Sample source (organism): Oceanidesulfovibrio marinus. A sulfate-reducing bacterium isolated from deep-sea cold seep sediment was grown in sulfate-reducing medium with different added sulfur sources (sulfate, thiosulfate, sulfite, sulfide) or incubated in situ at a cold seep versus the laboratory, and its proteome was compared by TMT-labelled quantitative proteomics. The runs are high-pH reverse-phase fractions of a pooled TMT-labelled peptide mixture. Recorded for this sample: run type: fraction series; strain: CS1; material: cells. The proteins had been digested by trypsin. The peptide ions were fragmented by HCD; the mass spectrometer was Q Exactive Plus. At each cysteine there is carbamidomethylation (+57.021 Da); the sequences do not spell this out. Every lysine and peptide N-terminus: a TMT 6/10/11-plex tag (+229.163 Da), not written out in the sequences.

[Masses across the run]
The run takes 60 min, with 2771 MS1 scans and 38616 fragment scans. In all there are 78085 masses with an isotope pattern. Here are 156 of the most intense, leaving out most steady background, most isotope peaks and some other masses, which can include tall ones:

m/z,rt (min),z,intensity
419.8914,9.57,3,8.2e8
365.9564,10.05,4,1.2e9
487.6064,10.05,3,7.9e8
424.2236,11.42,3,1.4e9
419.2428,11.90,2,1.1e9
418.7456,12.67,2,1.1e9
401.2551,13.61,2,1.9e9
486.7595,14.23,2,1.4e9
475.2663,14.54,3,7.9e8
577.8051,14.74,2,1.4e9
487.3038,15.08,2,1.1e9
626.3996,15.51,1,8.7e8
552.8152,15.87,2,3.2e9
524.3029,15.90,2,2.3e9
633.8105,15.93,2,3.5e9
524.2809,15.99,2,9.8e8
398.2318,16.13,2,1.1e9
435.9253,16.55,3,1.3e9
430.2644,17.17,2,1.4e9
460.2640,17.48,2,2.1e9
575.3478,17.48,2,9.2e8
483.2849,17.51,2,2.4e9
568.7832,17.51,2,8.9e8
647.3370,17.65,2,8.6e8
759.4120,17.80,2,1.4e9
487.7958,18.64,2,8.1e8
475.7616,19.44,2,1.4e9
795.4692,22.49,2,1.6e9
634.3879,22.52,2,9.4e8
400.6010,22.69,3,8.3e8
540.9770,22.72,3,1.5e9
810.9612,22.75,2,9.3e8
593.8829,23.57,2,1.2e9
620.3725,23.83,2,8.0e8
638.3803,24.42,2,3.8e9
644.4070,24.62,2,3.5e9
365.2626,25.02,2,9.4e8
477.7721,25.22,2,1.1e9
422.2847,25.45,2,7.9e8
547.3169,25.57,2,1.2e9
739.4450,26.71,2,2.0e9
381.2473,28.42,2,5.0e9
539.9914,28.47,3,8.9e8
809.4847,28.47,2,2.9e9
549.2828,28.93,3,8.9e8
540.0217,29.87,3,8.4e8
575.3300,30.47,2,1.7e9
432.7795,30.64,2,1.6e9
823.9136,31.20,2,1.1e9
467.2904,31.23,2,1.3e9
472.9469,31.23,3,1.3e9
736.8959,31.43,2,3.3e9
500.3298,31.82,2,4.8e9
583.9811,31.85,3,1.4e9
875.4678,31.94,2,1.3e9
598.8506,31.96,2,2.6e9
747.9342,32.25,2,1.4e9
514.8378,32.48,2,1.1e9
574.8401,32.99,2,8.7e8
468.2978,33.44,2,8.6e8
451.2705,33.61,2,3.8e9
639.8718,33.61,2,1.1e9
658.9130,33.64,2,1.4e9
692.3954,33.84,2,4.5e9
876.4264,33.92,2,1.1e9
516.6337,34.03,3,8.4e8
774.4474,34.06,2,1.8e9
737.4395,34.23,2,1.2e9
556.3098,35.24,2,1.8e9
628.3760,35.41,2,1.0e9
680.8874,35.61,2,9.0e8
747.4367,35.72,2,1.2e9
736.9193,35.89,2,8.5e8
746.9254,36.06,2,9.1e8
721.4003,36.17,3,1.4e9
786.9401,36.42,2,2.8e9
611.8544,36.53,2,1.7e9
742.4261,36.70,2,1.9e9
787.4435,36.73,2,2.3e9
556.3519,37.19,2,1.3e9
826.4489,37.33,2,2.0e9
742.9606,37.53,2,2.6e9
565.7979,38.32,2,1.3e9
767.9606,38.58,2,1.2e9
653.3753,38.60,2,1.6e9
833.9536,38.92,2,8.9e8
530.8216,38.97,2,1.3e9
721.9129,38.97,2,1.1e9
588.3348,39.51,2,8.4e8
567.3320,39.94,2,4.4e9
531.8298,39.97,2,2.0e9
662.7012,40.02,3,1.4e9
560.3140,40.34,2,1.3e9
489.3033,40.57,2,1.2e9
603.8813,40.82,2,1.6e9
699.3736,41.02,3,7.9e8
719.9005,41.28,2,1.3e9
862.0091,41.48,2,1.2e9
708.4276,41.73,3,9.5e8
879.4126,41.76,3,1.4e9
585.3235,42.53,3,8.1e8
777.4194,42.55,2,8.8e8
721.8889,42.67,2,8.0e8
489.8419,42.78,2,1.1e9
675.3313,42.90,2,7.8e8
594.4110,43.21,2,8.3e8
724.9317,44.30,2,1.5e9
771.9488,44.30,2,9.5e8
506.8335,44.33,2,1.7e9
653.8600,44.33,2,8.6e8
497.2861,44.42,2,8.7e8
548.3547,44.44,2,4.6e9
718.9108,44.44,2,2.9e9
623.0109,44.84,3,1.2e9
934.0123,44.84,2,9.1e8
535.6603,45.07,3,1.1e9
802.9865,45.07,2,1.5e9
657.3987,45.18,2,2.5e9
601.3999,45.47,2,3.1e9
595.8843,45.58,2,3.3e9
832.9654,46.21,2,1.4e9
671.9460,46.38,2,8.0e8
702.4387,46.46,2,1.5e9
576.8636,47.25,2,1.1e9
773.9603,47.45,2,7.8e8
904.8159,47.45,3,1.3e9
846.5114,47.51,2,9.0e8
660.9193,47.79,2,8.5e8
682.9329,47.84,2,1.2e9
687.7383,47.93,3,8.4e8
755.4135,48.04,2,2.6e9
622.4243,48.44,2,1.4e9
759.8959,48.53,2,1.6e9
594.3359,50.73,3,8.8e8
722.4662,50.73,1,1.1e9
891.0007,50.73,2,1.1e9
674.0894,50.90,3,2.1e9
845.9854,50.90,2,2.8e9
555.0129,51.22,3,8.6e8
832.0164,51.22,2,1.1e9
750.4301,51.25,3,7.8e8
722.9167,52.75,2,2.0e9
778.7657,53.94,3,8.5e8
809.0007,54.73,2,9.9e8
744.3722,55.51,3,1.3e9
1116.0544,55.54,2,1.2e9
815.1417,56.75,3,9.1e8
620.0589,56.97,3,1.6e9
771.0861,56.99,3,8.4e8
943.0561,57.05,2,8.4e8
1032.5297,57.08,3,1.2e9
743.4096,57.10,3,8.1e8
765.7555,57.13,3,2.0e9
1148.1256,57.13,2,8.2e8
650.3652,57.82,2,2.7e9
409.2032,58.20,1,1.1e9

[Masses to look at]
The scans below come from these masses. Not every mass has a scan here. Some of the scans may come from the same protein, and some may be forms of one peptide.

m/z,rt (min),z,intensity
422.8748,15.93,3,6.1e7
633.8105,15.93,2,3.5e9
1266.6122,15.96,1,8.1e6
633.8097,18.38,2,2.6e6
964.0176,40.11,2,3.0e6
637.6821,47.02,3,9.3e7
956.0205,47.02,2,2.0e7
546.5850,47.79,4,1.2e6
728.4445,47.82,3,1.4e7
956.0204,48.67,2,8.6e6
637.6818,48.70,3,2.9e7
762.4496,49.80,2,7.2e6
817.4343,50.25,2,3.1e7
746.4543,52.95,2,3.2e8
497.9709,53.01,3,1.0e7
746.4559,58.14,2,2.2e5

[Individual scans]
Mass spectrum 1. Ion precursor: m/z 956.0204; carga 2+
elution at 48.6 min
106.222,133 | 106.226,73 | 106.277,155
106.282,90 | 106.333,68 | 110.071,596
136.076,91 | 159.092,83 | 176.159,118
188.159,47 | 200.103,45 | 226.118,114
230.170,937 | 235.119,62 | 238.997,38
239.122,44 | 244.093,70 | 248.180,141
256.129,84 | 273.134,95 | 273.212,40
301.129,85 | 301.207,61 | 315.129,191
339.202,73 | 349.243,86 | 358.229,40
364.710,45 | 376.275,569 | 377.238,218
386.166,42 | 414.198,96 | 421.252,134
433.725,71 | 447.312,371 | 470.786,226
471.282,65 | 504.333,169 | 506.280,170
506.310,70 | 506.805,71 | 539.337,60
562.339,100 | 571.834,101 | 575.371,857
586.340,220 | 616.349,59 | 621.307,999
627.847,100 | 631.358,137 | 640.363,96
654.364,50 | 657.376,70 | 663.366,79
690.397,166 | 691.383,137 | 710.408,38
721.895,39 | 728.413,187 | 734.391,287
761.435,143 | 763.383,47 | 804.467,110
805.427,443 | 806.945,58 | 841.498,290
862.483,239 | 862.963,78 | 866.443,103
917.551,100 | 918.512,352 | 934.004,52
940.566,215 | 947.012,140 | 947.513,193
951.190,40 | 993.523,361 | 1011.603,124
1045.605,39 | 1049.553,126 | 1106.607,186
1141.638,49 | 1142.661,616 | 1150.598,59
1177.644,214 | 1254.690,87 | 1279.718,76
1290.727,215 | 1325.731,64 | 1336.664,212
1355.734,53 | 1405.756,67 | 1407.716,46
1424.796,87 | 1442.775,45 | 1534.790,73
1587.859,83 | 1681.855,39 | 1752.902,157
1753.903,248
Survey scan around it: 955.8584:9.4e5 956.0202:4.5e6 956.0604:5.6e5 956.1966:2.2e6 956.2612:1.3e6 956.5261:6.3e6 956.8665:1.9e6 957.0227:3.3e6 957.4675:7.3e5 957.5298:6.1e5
Proposed peptide: FEDIAIMTAN[+0.9840]AQK (confident, 99%)
From: Iron-containing alcohol dehydrogenase (DQK91_21595, A0A6P1Z9T4)
Fragment matches: b_3 (621.307); cleaved tag (230.170); y_3 (575.371); y_1 (376.275); b_5 (805.427); y_7 (993.523); b_6 (918.512); b_4 (734.391); y_6 (862.483); b_1 (377.238); y_10 (1290.727); y_9 (1177.644); b_10 (1336.664); parent-17^2+ (947.513); internal-N[+0.9840]AQ (315.129); y_8 (1106.607); b_2 (506.280); y_2 (504.333); y_4 (690.397); y_5 (761.435); parent-18^2+ (947.012); b_7 (1049.553); a_1 (349.243); y_12 (1534.790); y_11 (1405.756); b_8 (1150.598); internal-AQ (200.103); internal-AN[+0.9840]AQ (386.166)

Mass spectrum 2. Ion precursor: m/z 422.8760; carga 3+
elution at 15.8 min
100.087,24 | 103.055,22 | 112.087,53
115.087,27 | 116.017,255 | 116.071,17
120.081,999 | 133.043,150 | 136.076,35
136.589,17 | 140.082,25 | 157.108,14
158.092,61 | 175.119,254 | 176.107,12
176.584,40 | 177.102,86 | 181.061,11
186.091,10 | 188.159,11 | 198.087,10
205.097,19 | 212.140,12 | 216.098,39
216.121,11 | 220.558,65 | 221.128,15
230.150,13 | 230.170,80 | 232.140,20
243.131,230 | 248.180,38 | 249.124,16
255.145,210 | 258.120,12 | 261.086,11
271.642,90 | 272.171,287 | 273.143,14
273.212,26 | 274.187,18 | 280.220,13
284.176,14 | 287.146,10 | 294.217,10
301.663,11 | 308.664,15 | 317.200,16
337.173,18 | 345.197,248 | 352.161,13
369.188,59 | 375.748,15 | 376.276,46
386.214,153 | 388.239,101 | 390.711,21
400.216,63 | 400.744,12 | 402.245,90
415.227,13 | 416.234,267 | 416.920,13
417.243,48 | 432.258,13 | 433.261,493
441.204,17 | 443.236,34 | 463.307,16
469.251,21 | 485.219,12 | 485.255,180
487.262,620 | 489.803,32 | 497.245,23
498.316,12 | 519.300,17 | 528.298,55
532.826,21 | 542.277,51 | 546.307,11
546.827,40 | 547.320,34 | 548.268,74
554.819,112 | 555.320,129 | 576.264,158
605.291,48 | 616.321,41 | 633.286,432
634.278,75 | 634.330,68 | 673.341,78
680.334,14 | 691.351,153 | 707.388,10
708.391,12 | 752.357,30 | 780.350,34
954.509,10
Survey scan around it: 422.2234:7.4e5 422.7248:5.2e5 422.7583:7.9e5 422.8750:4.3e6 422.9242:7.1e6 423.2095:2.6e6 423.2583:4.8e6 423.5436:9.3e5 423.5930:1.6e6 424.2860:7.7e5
Proposed peptide: DACGFTNPR (confident, 99%)
From: Iron-containing alcohol dehydrogenase (DQK91_21595, A0A6P1Z9T4)
Fragment matches: Imm-F (120.081); y_4 (487.262); b_4 (633.286); y_2 (272.171); b_2 (416.234); y_1 (175.119); b_1 (345.197); y_2-17 (255.145); b_3 (576.264); y_3 (386.214); y_6 (691.351); Imm-C(cam) (133.043); a_2 (388.239); internal-GF-28 (177.102); cleaved tag (230.170); y_6-18 (673.341); a_3 (548.268); y_5 (634.330); y_1-17 (158.092); y_3-17 (369.188); Imm-R-17 (112.087); a_4 (605.291); y_5-18 (616.321); internal-TN (216.098); b_5 (780.350); a_5 (752.357); y_4-18 (469.251); internal-GF (205.097); y_6-18^2+ (337.173); y_2^2+ (136.589); a_1 (317.200); internal-FT (249.124); internal-FT-28 (221.128); y_5-18^2+ (308.664); y_1-18 (157.108); internal-TN-18 (198.087)

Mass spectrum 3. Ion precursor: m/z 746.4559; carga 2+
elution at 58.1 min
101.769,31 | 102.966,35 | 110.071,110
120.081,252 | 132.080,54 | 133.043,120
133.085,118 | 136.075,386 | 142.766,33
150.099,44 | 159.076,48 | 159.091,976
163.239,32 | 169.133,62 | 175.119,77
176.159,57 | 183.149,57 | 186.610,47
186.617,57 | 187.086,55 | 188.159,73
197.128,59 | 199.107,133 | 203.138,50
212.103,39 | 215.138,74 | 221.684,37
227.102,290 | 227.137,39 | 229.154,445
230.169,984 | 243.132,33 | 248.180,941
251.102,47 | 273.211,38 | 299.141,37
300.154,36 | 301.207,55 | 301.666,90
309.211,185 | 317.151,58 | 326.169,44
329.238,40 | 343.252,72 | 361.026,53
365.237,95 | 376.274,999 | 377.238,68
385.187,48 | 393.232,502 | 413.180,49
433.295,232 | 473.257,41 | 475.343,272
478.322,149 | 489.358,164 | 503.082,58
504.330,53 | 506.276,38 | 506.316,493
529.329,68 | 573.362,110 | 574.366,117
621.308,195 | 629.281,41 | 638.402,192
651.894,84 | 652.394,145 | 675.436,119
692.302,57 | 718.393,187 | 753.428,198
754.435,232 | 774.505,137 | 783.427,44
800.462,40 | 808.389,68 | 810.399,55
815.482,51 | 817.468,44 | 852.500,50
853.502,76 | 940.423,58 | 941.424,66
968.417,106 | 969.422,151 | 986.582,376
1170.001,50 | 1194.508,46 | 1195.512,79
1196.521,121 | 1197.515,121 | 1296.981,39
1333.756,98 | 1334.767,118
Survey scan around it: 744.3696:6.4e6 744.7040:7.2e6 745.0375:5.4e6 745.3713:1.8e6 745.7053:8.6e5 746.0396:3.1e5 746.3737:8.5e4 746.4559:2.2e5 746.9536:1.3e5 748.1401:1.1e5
Proposed peptide: YIPDVWLK (confident, 99%)
From: Probable membrane transporter protein (DQK91_21235, A0A6P1ZBU5)
Fragment matches: y_1 (376.274); cleaved tag (230.169); Imm-W (159.091); b_1 (393.232); b_2 (506.316); Imm-Y (136.075); y_6 (986.582); b_4 (718.393); y_2 (489.358); a_2 (478.322); y_4 (774.505); y_3 (675.436); a_1 (365.237); internal-IPD (326.169); b_5 (817.468)

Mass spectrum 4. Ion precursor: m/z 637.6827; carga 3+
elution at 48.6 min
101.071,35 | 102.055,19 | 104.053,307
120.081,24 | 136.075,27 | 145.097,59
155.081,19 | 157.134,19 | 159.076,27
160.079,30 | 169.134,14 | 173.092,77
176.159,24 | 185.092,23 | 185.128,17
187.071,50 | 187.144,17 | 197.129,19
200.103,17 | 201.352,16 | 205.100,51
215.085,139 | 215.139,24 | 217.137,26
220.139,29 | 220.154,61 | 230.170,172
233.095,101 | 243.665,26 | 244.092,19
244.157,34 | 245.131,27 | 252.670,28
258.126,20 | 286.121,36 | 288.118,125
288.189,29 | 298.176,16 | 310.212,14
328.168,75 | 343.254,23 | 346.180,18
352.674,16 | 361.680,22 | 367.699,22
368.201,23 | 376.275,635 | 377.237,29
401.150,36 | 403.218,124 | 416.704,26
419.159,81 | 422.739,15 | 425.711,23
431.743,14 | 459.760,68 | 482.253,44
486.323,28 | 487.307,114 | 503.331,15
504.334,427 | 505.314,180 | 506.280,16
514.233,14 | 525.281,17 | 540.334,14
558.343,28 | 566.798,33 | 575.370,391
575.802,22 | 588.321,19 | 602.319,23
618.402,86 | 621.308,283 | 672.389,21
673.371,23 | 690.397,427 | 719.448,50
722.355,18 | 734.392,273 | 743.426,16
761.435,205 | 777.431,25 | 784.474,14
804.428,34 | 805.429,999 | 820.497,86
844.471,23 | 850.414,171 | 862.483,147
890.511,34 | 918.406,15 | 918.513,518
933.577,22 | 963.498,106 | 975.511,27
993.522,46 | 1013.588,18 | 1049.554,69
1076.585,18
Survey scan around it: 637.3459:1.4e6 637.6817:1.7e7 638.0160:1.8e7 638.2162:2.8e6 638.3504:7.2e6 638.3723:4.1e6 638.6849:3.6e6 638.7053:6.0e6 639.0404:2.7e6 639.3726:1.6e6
The same neutral mass as scan 1, at another charge and at about the same time. Recurring here: scan 1's b_7, y_1, y_2, y_3, y_4, y_5, y_6 and y_7.
Proposed peptide: FEDIAIMTAN[+0.9840]AQK (confident, 99%)
From: Iron-containing alcohol dehydrogenase (DQK91_21595, A0A6P1Z9T4)
Fragment matches: b_5 (805.429); y_1 (376.275); b_6 (918.513); y_2 (504.334); y_4 (690.397); y_3 (575.370); Imm-M (104.053); b_3 (621.308); b_4 (734.392); y_5 (761.435); cleaved tag (230.170); y_6 (862.483); internal-MT-18 (215.085); internal-TAN[+0.9840] (288.118); y_2-17 (487.307); internal-MT (233.095); internal-MTAN[+0.9840] (419.159); internal-TA (173.092); internal-IMT-18 (328.168); b_7 (1049.554); internal-TA-28 (145.097); internal-MT-28 (205.100); internal-AN[+0.9840] (187.071); y_7 (993.522); Imm-Q (101.071); a_6 (890.511); y_2-17^2+ (244.157); b_1 (377.237); y_3^2+ (288.189); y_2^2+ (252.670); y_2-18 (486.323); y_3-17 (558.343); internal-IM (245.131); internal-AN[+0.9840]-28 (159.076); y_7-18 (975.511); internal-IM-28 (217.137); a_5 (777.431); Imm-F (120.081); y_6-18 (844.471); y_4-17 (673.371); y_4-18 (672.389); Imm-E (102.055); internal-TA-18 (155.081); internal-IA-28 (157.134); internal-IMT (346.180); internal-AQ (200.103); internal-IA (185.128); b_2 (506.280); y_6-18^2+ (422.739); y_6^2+ (431.743)

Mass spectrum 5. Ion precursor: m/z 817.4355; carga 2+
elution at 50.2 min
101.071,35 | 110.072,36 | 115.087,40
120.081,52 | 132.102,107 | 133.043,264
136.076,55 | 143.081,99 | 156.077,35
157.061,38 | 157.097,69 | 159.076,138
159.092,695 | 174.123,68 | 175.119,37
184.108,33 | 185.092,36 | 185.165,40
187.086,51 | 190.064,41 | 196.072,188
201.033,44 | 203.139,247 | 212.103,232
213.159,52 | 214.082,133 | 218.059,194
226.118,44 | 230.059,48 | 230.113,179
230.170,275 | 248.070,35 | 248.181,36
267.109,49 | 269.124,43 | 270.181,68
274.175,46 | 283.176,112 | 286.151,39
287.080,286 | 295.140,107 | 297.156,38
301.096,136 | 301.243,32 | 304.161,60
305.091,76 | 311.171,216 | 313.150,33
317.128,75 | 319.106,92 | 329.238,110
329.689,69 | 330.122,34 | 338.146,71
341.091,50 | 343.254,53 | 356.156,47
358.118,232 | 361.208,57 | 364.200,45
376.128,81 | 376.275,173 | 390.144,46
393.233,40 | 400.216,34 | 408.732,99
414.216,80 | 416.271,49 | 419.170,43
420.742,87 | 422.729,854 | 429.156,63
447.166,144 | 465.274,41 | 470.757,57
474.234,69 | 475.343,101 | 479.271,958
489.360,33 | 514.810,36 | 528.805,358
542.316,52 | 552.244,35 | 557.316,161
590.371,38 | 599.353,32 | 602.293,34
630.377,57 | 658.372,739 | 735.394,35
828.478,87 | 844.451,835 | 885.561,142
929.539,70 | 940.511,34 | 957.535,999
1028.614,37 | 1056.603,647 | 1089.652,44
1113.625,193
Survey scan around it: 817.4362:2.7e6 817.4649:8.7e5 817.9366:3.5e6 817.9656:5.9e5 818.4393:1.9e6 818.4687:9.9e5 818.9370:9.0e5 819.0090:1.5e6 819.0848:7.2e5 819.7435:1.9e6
Proposed peptide: VSNQWLVGCSAAL (confident, 99%)
From: Probable membrane transporter protein (DQK91_21235, A0A6P1ZBU5)
Fragment matches: b_6 (957.535); b_5 (844.451); b_4 (658.372); Imm-W (159.092); b_7 (1056.603); internal-GCS-18 (287.080); cleaved tag (230.170); Imm-C(cam) (133.043); y_2 (203.139); internal-SAA-18 (212.103); b_8 (1113.625); internal-SAA (230.113); internal-CSA-18 (301.096); b_1 (329.238); y_1 (132.102); internal-CSA (319.106); internal-GCSA (376.128); internal-GCS (305.091); internal-VGC (317.128); a_6 (929.539); internal-LVG (270.181); a_4 (630.377); y_4 (361.208); b_2 (416.271); internal-CSAA (390.144); y_3 (274.175); a_7 (1028.614); Imm-Q (101.071); b_6-17 (940.511); a_1 (301.243)

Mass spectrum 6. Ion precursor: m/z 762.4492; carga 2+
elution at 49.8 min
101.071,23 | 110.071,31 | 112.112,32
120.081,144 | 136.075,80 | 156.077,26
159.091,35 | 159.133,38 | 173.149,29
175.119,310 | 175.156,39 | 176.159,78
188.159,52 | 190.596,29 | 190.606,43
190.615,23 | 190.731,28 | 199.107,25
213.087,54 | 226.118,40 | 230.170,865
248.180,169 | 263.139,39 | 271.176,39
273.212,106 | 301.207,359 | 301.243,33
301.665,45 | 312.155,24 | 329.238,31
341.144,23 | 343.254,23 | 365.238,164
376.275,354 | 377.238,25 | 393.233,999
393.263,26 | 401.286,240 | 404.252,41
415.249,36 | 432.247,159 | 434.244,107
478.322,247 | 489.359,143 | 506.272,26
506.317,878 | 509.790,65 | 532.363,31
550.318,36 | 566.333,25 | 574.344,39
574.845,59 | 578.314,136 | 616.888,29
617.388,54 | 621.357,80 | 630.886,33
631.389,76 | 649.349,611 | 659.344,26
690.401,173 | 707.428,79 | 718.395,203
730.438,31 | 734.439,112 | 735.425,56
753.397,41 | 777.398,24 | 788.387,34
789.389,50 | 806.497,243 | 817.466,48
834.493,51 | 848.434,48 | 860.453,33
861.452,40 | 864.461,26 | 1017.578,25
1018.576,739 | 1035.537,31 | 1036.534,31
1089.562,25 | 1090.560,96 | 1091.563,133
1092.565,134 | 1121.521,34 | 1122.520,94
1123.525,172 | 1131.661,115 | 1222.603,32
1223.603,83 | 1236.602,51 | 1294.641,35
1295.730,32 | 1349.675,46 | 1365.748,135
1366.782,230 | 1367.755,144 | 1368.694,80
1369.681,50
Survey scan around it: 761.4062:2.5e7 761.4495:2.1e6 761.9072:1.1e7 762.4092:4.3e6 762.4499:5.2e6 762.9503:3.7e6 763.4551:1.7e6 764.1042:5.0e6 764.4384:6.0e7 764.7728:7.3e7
Against scan 3, the neutral mass is about 31.99 Da heavier. Shared peaks include scan 3's b_1, b_2, b_4, b_5, y_1 and y_2. Moved by the same mass: scan 3's y_3 to 707.428, y_4 to 806.497, y_6 to 1018.576.
Proposed peptide: YIPDVW[+31.9898]LK (fairly confident, 90%)
From: Probable membrane transporter protein (DQK91_21235, A0A6P1ZBU5)
Fragment matches: b_1 (393.233); b_2 (506.317); cleaved tag (230.170); y_6 (1018.576); y_1 (376.275); a_2 (478.322); y_4 (806.497); b_4 (718.395); y_3-17 (690.401); a_1 (365.238); y_2 (489.359); y_7 (1131.661); Imm-Y (136.075); y_3 (707.428); y_6^2+ (509.790); internal-PD (213.087); b_5 (817.466); Imm-W (159.091); b_6 M+1 (1036.534); b_6 (1035.537); y_7^2+ (566.333); internal-PDV (312.155)

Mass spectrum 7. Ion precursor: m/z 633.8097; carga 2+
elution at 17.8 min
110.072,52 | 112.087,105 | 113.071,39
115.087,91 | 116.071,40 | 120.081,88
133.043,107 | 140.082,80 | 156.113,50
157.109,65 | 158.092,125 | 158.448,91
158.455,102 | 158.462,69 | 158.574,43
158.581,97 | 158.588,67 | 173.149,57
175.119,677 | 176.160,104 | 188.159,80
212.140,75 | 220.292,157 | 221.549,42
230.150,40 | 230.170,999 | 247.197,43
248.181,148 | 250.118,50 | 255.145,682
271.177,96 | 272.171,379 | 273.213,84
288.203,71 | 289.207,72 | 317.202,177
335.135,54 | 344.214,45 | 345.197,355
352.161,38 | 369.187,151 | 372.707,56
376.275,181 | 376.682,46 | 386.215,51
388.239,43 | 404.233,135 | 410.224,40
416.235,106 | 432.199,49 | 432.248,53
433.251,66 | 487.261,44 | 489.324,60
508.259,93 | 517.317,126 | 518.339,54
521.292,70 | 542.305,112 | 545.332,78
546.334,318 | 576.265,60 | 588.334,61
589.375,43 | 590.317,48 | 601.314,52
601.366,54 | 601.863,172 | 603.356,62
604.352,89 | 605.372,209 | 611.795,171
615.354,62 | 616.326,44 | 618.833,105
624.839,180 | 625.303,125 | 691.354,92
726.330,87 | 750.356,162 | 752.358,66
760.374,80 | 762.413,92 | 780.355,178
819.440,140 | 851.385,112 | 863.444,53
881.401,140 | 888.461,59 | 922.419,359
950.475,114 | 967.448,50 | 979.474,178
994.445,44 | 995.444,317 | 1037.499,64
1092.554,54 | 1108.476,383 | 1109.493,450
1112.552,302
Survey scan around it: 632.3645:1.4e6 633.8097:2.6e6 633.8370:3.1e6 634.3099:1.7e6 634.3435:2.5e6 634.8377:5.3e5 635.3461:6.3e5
The same neutral mass as scan 2, at another charge, but 2 min later. The peaks in common include scan 2's b_2, b_3, b_5, y_1, y_2, y_3, y_4 and y_6.
Proposed peptide: DACGFTNPR (confident, 99%)
From: Iron-containing alcohol dehydrogenase (DQK91_21595, A0A6P1Z9T4)
Fragment matches: cleaved tag (230.170); y_2-17 (255.145); y_1 (175.119); y_2 (272.171); y_8 (922.419); b_1 (345.197); b_7 (995.444); b_5 (780.355); a_1 (317.202); y_3-17 (369.187); b_6 (881.401); y_1-17 (158.092); y_7 (851.385); Imm-C(cam) (133.043); b_2 (416.235); Imm-R-17 (112.087); y_6 (691.354); Imm-F (120.081); a_5 (752.358); y_1-18 (157.109); b_3 (576.265); y_3 (386.215); a_7 (967.448); y_4 (487.261); y_5-18 (616.326); a_2 (388.239)

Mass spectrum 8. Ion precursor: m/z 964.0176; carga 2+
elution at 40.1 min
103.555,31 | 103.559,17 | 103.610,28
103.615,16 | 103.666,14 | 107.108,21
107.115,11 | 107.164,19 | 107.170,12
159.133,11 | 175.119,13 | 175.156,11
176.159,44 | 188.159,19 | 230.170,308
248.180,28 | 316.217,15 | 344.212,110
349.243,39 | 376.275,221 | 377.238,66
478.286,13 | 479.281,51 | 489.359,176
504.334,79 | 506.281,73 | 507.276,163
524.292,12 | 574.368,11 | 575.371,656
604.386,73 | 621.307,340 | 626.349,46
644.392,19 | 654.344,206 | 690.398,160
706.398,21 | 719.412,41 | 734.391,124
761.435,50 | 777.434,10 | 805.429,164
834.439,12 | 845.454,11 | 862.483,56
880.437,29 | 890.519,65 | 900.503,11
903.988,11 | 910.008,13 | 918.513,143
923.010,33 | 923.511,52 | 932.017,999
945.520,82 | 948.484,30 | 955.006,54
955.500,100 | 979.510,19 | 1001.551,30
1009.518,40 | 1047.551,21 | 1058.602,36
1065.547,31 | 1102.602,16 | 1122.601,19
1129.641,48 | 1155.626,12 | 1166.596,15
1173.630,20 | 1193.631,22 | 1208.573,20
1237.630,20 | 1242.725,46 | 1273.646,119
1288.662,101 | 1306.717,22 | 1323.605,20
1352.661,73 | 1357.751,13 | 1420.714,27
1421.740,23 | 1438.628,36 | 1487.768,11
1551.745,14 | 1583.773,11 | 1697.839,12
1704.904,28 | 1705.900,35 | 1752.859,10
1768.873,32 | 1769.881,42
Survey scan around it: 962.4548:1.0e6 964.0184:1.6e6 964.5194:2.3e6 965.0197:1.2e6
Against scan 4, this peptide measures about 15.99 Da heavier. Shared peaks include scan 4's b_5, b_6, y_1, y_2, y_3, y_4, y_5 and y_6. Shifted by that mass: that scan's b_7 to 1065.547, y_7 to 1009.518.
Proposed peptide: FEDIAIM[+15.9949]TAN[+0.9840]AQK (confident, 99%)
From: Iron-containing alcohol dehydrogenase (DQK91_21595, A0A6P1Z9T4)
Fragment matches: parent-64^2+ (932.017); y_3 (575.371); b_3 (621.307); cleaved tag (230.170); y_1 (376.275); b_5 (805.429); y_4 (690.398); b_6 (918.513); b_4 (734.391); b_10-64 (1288.662); parent-17^2+ (955.500); y_7-64 (945.520); y_2 (504.334); b_10 (1352.661); b_2 (506.281); b_1 (377.238); a_6 (890.519); y_6 (862.483); parent-18^2+ (955.006); y_5 (761.435); y_9-64 (1129.641); y_10-64 (1242.725); y_7 (1009.518); a_1 (349.243); y_8-64 (1058.602); b_7 (1065.547); b_7-64 (1001.551); y_11 (1421.740); y_9 (1193.631); y_10 (1306.717); a_4 (706.398); b_9 (1237.630); b_9-64 (1173.630); y_8 (1122.601); b_8-64 (1102.602); b_8 (1166.596); b_12 (1551.745); a_2 (478.286); y_11-64 (1357.751); y_6-17 (845.454); b_6-18 (900.503); a_5 (777.434)

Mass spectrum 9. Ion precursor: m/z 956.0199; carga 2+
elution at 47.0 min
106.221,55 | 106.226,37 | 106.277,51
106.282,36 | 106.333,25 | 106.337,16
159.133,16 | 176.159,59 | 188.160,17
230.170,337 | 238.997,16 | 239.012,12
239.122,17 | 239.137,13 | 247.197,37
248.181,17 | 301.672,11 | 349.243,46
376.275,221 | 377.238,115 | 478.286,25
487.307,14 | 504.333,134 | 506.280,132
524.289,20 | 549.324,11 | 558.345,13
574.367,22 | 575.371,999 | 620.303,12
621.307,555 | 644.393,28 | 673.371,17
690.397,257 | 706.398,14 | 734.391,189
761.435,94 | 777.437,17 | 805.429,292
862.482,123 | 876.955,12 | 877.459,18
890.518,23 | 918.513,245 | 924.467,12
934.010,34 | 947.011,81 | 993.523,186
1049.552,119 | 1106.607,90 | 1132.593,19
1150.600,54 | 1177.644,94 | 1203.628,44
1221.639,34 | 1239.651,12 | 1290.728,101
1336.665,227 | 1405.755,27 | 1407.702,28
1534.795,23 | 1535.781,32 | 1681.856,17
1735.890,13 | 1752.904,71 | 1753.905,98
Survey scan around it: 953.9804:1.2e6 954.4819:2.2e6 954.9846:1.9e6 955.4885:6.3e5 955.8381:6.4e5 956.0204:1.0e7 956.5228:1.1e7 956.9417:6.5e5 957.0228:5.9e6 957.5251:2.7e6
The same precursor as scan 1, but 2 min earlier. Recurring here: scan 1's y_5, y_6, y_7, y_8, y_9, y_10, y_11 and y_12.
Proposed peptide: FEDIAIMTAN[+0.9840]AQK (confident, 99%)
From: Iron-containing alcohol dehydrogenase (DQK91_21595, A0A6P1Z9T4)
Fragment matches: y_3 (575.371); b_3 (621.307); cleaved tag (230.170); b_5 (805.429); y_4 (690.397); b_6 (918.513); b_10 (1336.665); y_1 (376.275); b_4 (734.391); y_7 (993.523); y_2 (504.333); b_2 (506.280); y_6 (862.482); b_7 (1049.552); b_1 (377.238); y_10 (1290.728); y_9 (1177.644); y_5 (761.435); y_8 (1106.607); parent-18^2+ (947.011); b_8 (1150.600); a_1 (349.243); b_9-18 (1203.628); b_9 (1221.639); b_11 (1407.702); y_11 (1405.755); a_2 (478.286); a_6 (890.518); y_12 (1534.795); b_8-18 (1132.593); a_5 (777.437); y_4-17 (673.371); y_2-17 (487.307); a_4 (706.398); y_3-17 (558.345)

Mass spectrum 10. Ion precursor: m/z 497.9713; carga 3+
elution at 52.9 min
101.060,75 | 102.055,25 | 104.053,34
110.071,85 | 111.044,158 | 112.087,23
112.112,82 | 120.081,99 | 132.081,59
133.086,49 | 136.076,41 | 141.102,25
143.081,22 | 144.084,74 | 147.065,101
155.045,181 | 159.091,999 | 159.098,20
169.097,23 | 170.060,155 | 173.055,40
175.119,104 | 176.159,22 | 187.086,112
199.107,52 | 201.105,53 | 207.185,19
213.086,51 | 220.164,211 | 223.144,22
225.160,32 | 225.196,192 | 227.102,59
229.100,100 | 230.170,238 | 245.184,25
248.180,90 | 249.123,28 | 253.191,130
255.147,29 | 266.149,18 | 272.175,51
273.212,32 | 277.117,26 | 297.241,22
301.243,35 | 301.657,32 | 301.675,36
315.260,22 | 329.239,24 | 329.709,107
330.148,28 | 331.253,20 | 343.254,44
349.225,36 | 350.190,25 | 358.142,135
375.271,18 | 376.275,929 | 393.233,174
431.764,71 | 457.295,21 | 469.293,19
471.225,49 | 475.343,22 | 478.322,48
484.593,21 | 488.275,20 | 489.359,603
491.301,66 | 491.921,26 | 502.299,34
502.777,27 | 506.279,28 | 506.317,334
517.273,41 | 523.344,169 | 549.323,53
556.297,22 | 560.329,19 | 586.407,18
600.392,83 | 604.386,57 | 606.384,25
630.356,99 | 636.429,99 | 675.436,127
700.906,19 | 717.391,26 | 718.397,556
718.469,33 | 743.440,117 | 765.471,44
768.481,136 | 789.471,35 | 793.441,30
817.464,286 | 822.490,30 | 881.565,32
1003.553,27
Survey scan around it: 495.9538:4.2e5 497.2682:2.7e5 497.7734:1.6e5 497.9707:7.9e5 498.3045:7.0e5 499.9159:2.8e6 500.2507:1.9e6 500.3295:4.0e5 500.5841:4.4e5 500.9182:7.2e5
The same neutral mass as scan 3, in a different charge state, but 5 min earlier. The peaks in common include scan 3's b_1, b_2, b_4, b_5, y_1, y_2 and y_3.
Proposed peptide: YIPDVWLK (fairly confident, 95%)
From: Probable membrane transporter protein (DQK91_21235, A0A6P1ZBU5)
Fragment matches: Imm-W (159.091); y_1 (376.275); y_2 (489.359); b_4 (718.397); b_2 (506.317); b_5 (817.464); cleaved tag (230.170); b_1 (393.233); y_3 (675.436); y_3-17^2+ (329.709); internal-PD (213.086); a_2 (478.322); Imm-Y (136.076); a_5 (789.471); b_6 (1003.553); y_2^2+ (245.184)

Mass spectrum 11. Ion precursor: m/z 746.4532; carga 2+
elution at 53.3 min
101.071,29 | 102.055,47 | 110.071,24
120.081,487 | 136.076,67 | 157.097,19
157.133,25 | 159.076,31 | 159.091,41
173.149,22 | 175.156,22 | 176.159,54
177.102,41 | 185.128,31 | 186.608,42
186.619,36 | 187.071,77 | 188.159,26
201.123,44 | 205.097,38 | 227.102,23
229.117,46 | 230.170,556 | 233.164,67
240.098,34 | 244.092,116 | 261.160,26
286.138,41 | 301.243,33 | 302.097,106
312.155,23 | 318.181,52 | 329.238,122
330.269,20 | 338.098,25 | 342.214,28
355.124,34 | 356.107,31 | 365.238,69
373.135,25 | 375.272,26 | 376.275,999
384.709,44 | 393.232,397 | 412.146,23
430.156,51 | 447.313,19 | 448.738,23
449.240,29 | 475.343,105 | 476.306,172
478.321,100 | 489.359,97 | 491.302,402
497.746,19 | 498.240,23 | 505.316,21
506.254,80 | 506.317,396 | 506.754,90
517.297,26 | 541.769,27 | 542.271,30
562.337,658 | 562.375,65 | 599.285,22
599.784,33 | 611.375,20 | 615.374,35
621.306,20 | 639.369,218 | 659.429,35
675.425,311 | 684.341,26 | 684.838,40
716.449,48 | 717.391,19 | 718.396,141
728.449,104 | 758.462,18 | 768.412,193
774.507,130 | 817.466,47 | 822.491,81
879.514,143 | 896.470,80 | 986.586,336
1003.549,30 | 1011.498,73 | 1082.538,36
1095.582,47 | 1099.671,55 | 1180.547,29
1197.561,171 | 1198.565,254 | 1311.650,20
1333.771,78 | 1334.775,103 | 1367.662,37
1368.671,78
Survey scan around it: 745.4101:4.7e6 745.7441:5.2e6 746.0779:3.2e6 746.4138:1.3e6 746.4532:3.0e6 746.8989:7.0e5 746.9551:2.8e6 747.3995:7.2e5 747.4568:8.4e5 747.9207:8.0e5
The same neutral mass as scan 10, in a different charge state and at about the same time. Shared peaks include that scan's b_1, b_2, b_4, b_5, b_6, y_1 and y_2.
Proposed peptide: YIPDVWLK (confident, 99%)
From: Probable membrane transporter protein (DQK91_21235, A0A6P1ZBU5)
Fragment matches: y_1 (376.275); cleaved tag (230.170); b_1 (393.232); b_2 (506.317); y_6 (986.586); b_4 (718.396); y_4 (774.507); a_2 (478.321); y_2 (489.359); a_1 (365.238); Imm-Y (136.076); y_7 (1099.671); b_5 (817.466); Imm-W (159.091); b_6 (1003.549); internal-PDV (312.155)

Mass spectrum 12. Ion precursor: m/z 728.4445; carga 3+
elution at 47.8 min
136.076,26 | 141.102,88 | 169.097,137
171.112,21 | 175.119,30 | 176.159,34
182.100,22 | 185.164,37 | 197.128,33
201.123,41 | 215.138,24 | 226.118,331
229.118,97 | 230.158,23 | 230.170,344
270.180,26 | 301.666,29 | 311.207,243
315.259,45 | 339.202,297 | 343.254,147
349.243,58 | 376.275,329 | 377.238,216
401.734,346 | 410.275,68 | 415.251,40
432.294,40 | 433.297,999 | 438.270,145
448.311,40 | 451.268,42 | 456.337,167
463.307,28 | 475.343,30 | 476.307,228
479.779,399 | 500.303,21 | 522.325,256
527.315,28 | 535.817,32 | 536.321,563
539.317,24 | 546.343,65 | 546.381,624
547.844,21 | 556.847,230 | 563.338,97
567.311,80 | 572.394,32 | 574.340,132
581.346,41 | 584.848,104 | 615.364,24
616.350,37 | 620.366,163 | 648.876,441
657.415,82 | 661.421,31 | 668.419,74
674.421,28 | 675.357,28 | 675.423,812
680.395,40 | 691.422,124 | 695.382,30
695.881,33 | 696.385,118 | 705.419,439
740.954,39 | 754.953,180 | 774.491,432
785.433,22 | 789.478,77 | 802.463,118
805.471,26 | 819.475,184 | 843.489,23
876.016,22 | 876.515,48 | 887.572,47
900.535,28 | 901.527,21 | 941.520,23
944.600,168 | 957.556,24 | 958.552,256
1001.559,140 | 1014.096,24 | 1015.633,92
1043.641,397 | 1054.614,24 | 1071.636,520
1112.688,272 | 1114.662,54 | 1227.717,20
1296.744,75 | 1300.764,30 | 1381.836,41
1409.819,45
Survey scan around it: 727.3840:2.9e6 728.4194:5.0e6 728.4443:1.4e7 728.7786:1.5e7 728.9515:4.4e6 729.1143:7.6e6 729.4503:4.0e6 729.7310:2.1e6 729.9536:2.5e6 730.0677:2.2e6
Proposed peptide: RLSTDVGIPAGLVELGK (confident, 98%)
From: Iron-containing alcohol dehydrogenase (DQK91_21595, A0A6P1Z9T4)
Fragment matches: y_2 (433.297); y_4 (675.423); y_3 (546.381); b_8^2+ (536.321); b_8 (1071.636); b_11^2+ (648.876); b_12^2+ (705.419); y_5 (774.491); b_7^2+ (479.779); a_8 (1043.641); b_5^2+ (401.734); cleaved tag (230.170); internal-PAG (226.118); y_1 (376.275); internal-GIPA (339.202); y_9 (1112.688); b_7 (958.552); y_9^2+ (556.847); b_14^2+ (819.475); b_13^2+ (754.953); y_7 (944.600); b_10^2+ (620.366); internal-PAGLV (438.270); internal-PA (169.097); b_5 (802.463); b_9^2+ (584.848); internal-VE (229.118); y_8 (1015.633); internal-PA-28 (141.102); y_4-18 (657.415); internal-PAGLVE (567.311); b_11 (1296.744); y_6 (887.572); b_12 (1409.819); b_6^2+ (451.268); internal-LS (201.123); a_12 (1381.836); b_8-18^2+ (527.315); internal-VGI (270.180); b_8-17 (1054.614); b_7-17 (941.520); b_15^2+ (876.016); b_5-17 (785.433); b_6 (901.527); internal-GI (171.112); y_9-18^2+ (547.844)
Likely also present: ILPDQWVK [z=2] - b_2 (456.337); y_2 (475.343); y_3 (661.421); b_4 (668.419); y_4 (789.478); y_6 (1001.559)

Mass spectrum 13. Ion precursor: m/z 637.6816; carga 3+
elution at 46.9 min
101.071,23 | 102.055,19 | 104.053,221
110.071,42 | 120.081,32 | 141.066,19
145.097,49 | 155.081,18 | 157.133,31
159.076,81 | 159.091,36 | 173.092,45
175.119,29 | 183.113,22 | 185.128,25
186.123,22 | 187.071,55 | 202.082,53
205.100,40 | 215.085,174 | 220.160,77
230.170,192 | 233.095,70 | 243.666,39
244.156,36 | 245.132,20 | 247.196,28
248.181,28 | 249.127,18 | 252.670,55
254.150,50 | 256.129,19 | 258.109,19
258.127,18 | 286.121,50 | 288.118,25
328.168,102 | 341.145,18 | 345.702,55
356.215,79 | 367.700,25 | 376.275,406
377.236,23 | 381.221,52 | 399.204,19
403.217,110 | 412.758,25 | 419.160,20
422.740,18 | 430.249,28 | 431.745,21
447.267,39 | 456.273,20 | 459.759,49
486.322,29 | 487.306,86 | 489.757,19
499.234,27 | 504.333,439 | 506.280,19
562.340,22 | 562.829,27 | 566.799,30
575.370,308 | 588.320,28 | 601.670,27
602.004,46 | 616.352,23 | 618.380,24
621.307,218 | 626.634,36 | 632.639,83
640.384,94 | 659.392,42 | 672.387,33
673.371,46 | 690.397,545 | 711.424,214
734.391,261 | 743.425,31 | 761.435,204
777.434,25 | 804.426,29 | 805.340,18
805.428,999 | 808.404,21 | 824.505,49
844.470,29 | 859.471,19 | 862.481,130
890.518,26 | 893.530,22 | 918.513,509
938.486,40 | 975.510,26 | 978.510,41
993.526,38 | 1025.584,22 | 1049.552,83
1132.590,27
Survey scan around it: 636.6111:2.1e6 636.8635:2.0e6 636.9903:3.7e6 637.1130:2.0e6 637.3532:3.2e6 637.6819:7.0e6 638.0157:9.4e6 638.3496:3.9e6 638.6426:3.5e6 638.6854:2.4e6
Same neutral mass as scan 9, at another charge and at about the same time. Shared peaks include that scan's b_7, y_1, y_2, y_3, y_4, y_5, y_6 and y_7.
Proposed peptide: FEDIAIMTAN[+0.9840]AQK (confident, 99%)
From: Iron-containing alcohol dehydrogenase (DQK91_21595, A0A6P1Z9T4)
Fragment matches: b_5 (805.428); y_4 (690.397); b_6 (918.513); y_2 (504.333); y_1 (376.275); y_3 (575.370); b_4 (734.391); Imm-M (104.053); b_3 (621.307); y_5 (761.435); cleaved tag (230.170); internal-MT-18 (215.085); y_6 (862.481); y_2-17 (487.306); b_7 (1049.552); internal-AN[+0.9840]-28 (159.076); internal-MT (233.095); internal-AN[+0.9840] (187.071); y_2^2+ (252.670); y_4^2+ (345.702); y_5^2+ (381.221); internal-TA-28 (145.097); y_4-17 (673.371); internal-TA (173.092); internal-MT-28 (205.100); y_7 (993.526); y_2-17^2+ (244.156); y_4-18 (672.387); Imm-F (120.081); internal-IA-28 (157.133); y_6-18 (844.470); y_2-18 (486.322); b_8-18 (1132.590); y_7-18 (975.510); a_6 (890.518); internal-IA (185.128); a_5 (777.434); internal-TAN[+0.9840] (288.118); Imm-Q (101.071); b_1 (377.236); y_6^2+ (431.745); internal-IM (245.132); internal-MTAN[+0.9840] (419.160); b_2 (506.280); internal-AN[+0.9840]A (258.109); Imm-E (102.055); y_6-18^2+ (422.740); internal-TA-18 (155.081)

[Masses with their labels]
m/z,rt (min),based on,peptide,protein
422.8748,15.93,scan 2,DACGFTNPR,Iron-containing alcohol dehydrogenase (A0A6P1Z9T4)
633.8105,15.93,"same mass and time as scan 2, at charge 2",DACGFTNPR,Iron-containing alcohol dehydrogenase (A0A6P1Z9T4)
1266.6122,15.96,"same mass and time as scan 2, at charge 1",DACGFTNPR,Iron-containing alcohol dehydrogenase (A0A6P1Z9T4)
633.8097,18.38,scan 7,DACGFTNPR,Iron-containing alcohol dehydrogenase (A0A6P1Z9T4)
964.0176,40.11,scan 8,FEDIAIM[+15.9949]TAN[+0.9840]AQK,Iron-containing alcohol dehydrogenase (A0A6P1Z9T4)
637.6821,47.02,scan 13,FEDIAIMTAN[+0.9840]AQK,Iron-containing alcohol dehydrogenase (A0A6P1Z9T4)
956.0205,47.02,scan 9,FEDIAIMTAN[+0.9840]AQK,Iron-containing alcohol dehydrogenase (A0A6P1Z9T4)
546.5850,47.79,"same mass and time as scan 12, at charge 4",RLSTDVGIPAGLVELGK,Iron-containing alcohol dehydrogenase (A0A6P1Z9T4)
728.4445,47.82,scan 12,RLSTDVGIPAGLVELGK,Iron-containing alcohol dehydrogenase (A0A6P1Z9T4)
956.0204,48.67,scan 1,FEDIAIMTAN[+0.9840]AQK,Iron-containing alcohol dehydrogenase (A0A6P1Z9T4)
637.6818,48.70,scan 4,FEDIAIMTAN[+0.9840]AQK,Iron-containing alcohol dehydrogenase (A0A6P1Z9T4)
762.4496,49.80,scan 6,YIPDVW[+31.9898]LK,Probable membrane transporter protein (A0A6P1ZBU5)
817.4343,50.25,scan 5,VSNQWLVGCSAAL,Probable membrane transporter protein (A0A6P1ZBU5)
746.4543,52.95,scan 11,YIPDVWLK,Probable membrane transporter protein (A0A6P1ZBU5)
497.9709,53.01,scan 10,YIPDVWLK,Probable membrane transporter protein (A0A6P1ZBU5)
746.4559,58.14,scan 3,YIPDVWLK,Probable membrane transporter protein (A0A6P1ZBU5)

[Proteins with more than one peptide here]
- Scans 1, 2, 4, 7, 8, 9, 12 and 13: 3 peptides of Iron-containing alcohol dehydrogenase (DQK91_21595, A0A6P1Z9T4). These scans cover residues 333-349 and 357-378 of its 393 residues.
- Scans 3, 5, 6, 10 and 11: 2 peptides of Probable membrane transporter protein (DQK91_21235, A0A6P1ZBU5). These scans cover residues 144-156 and 366-373 of its 401 residues.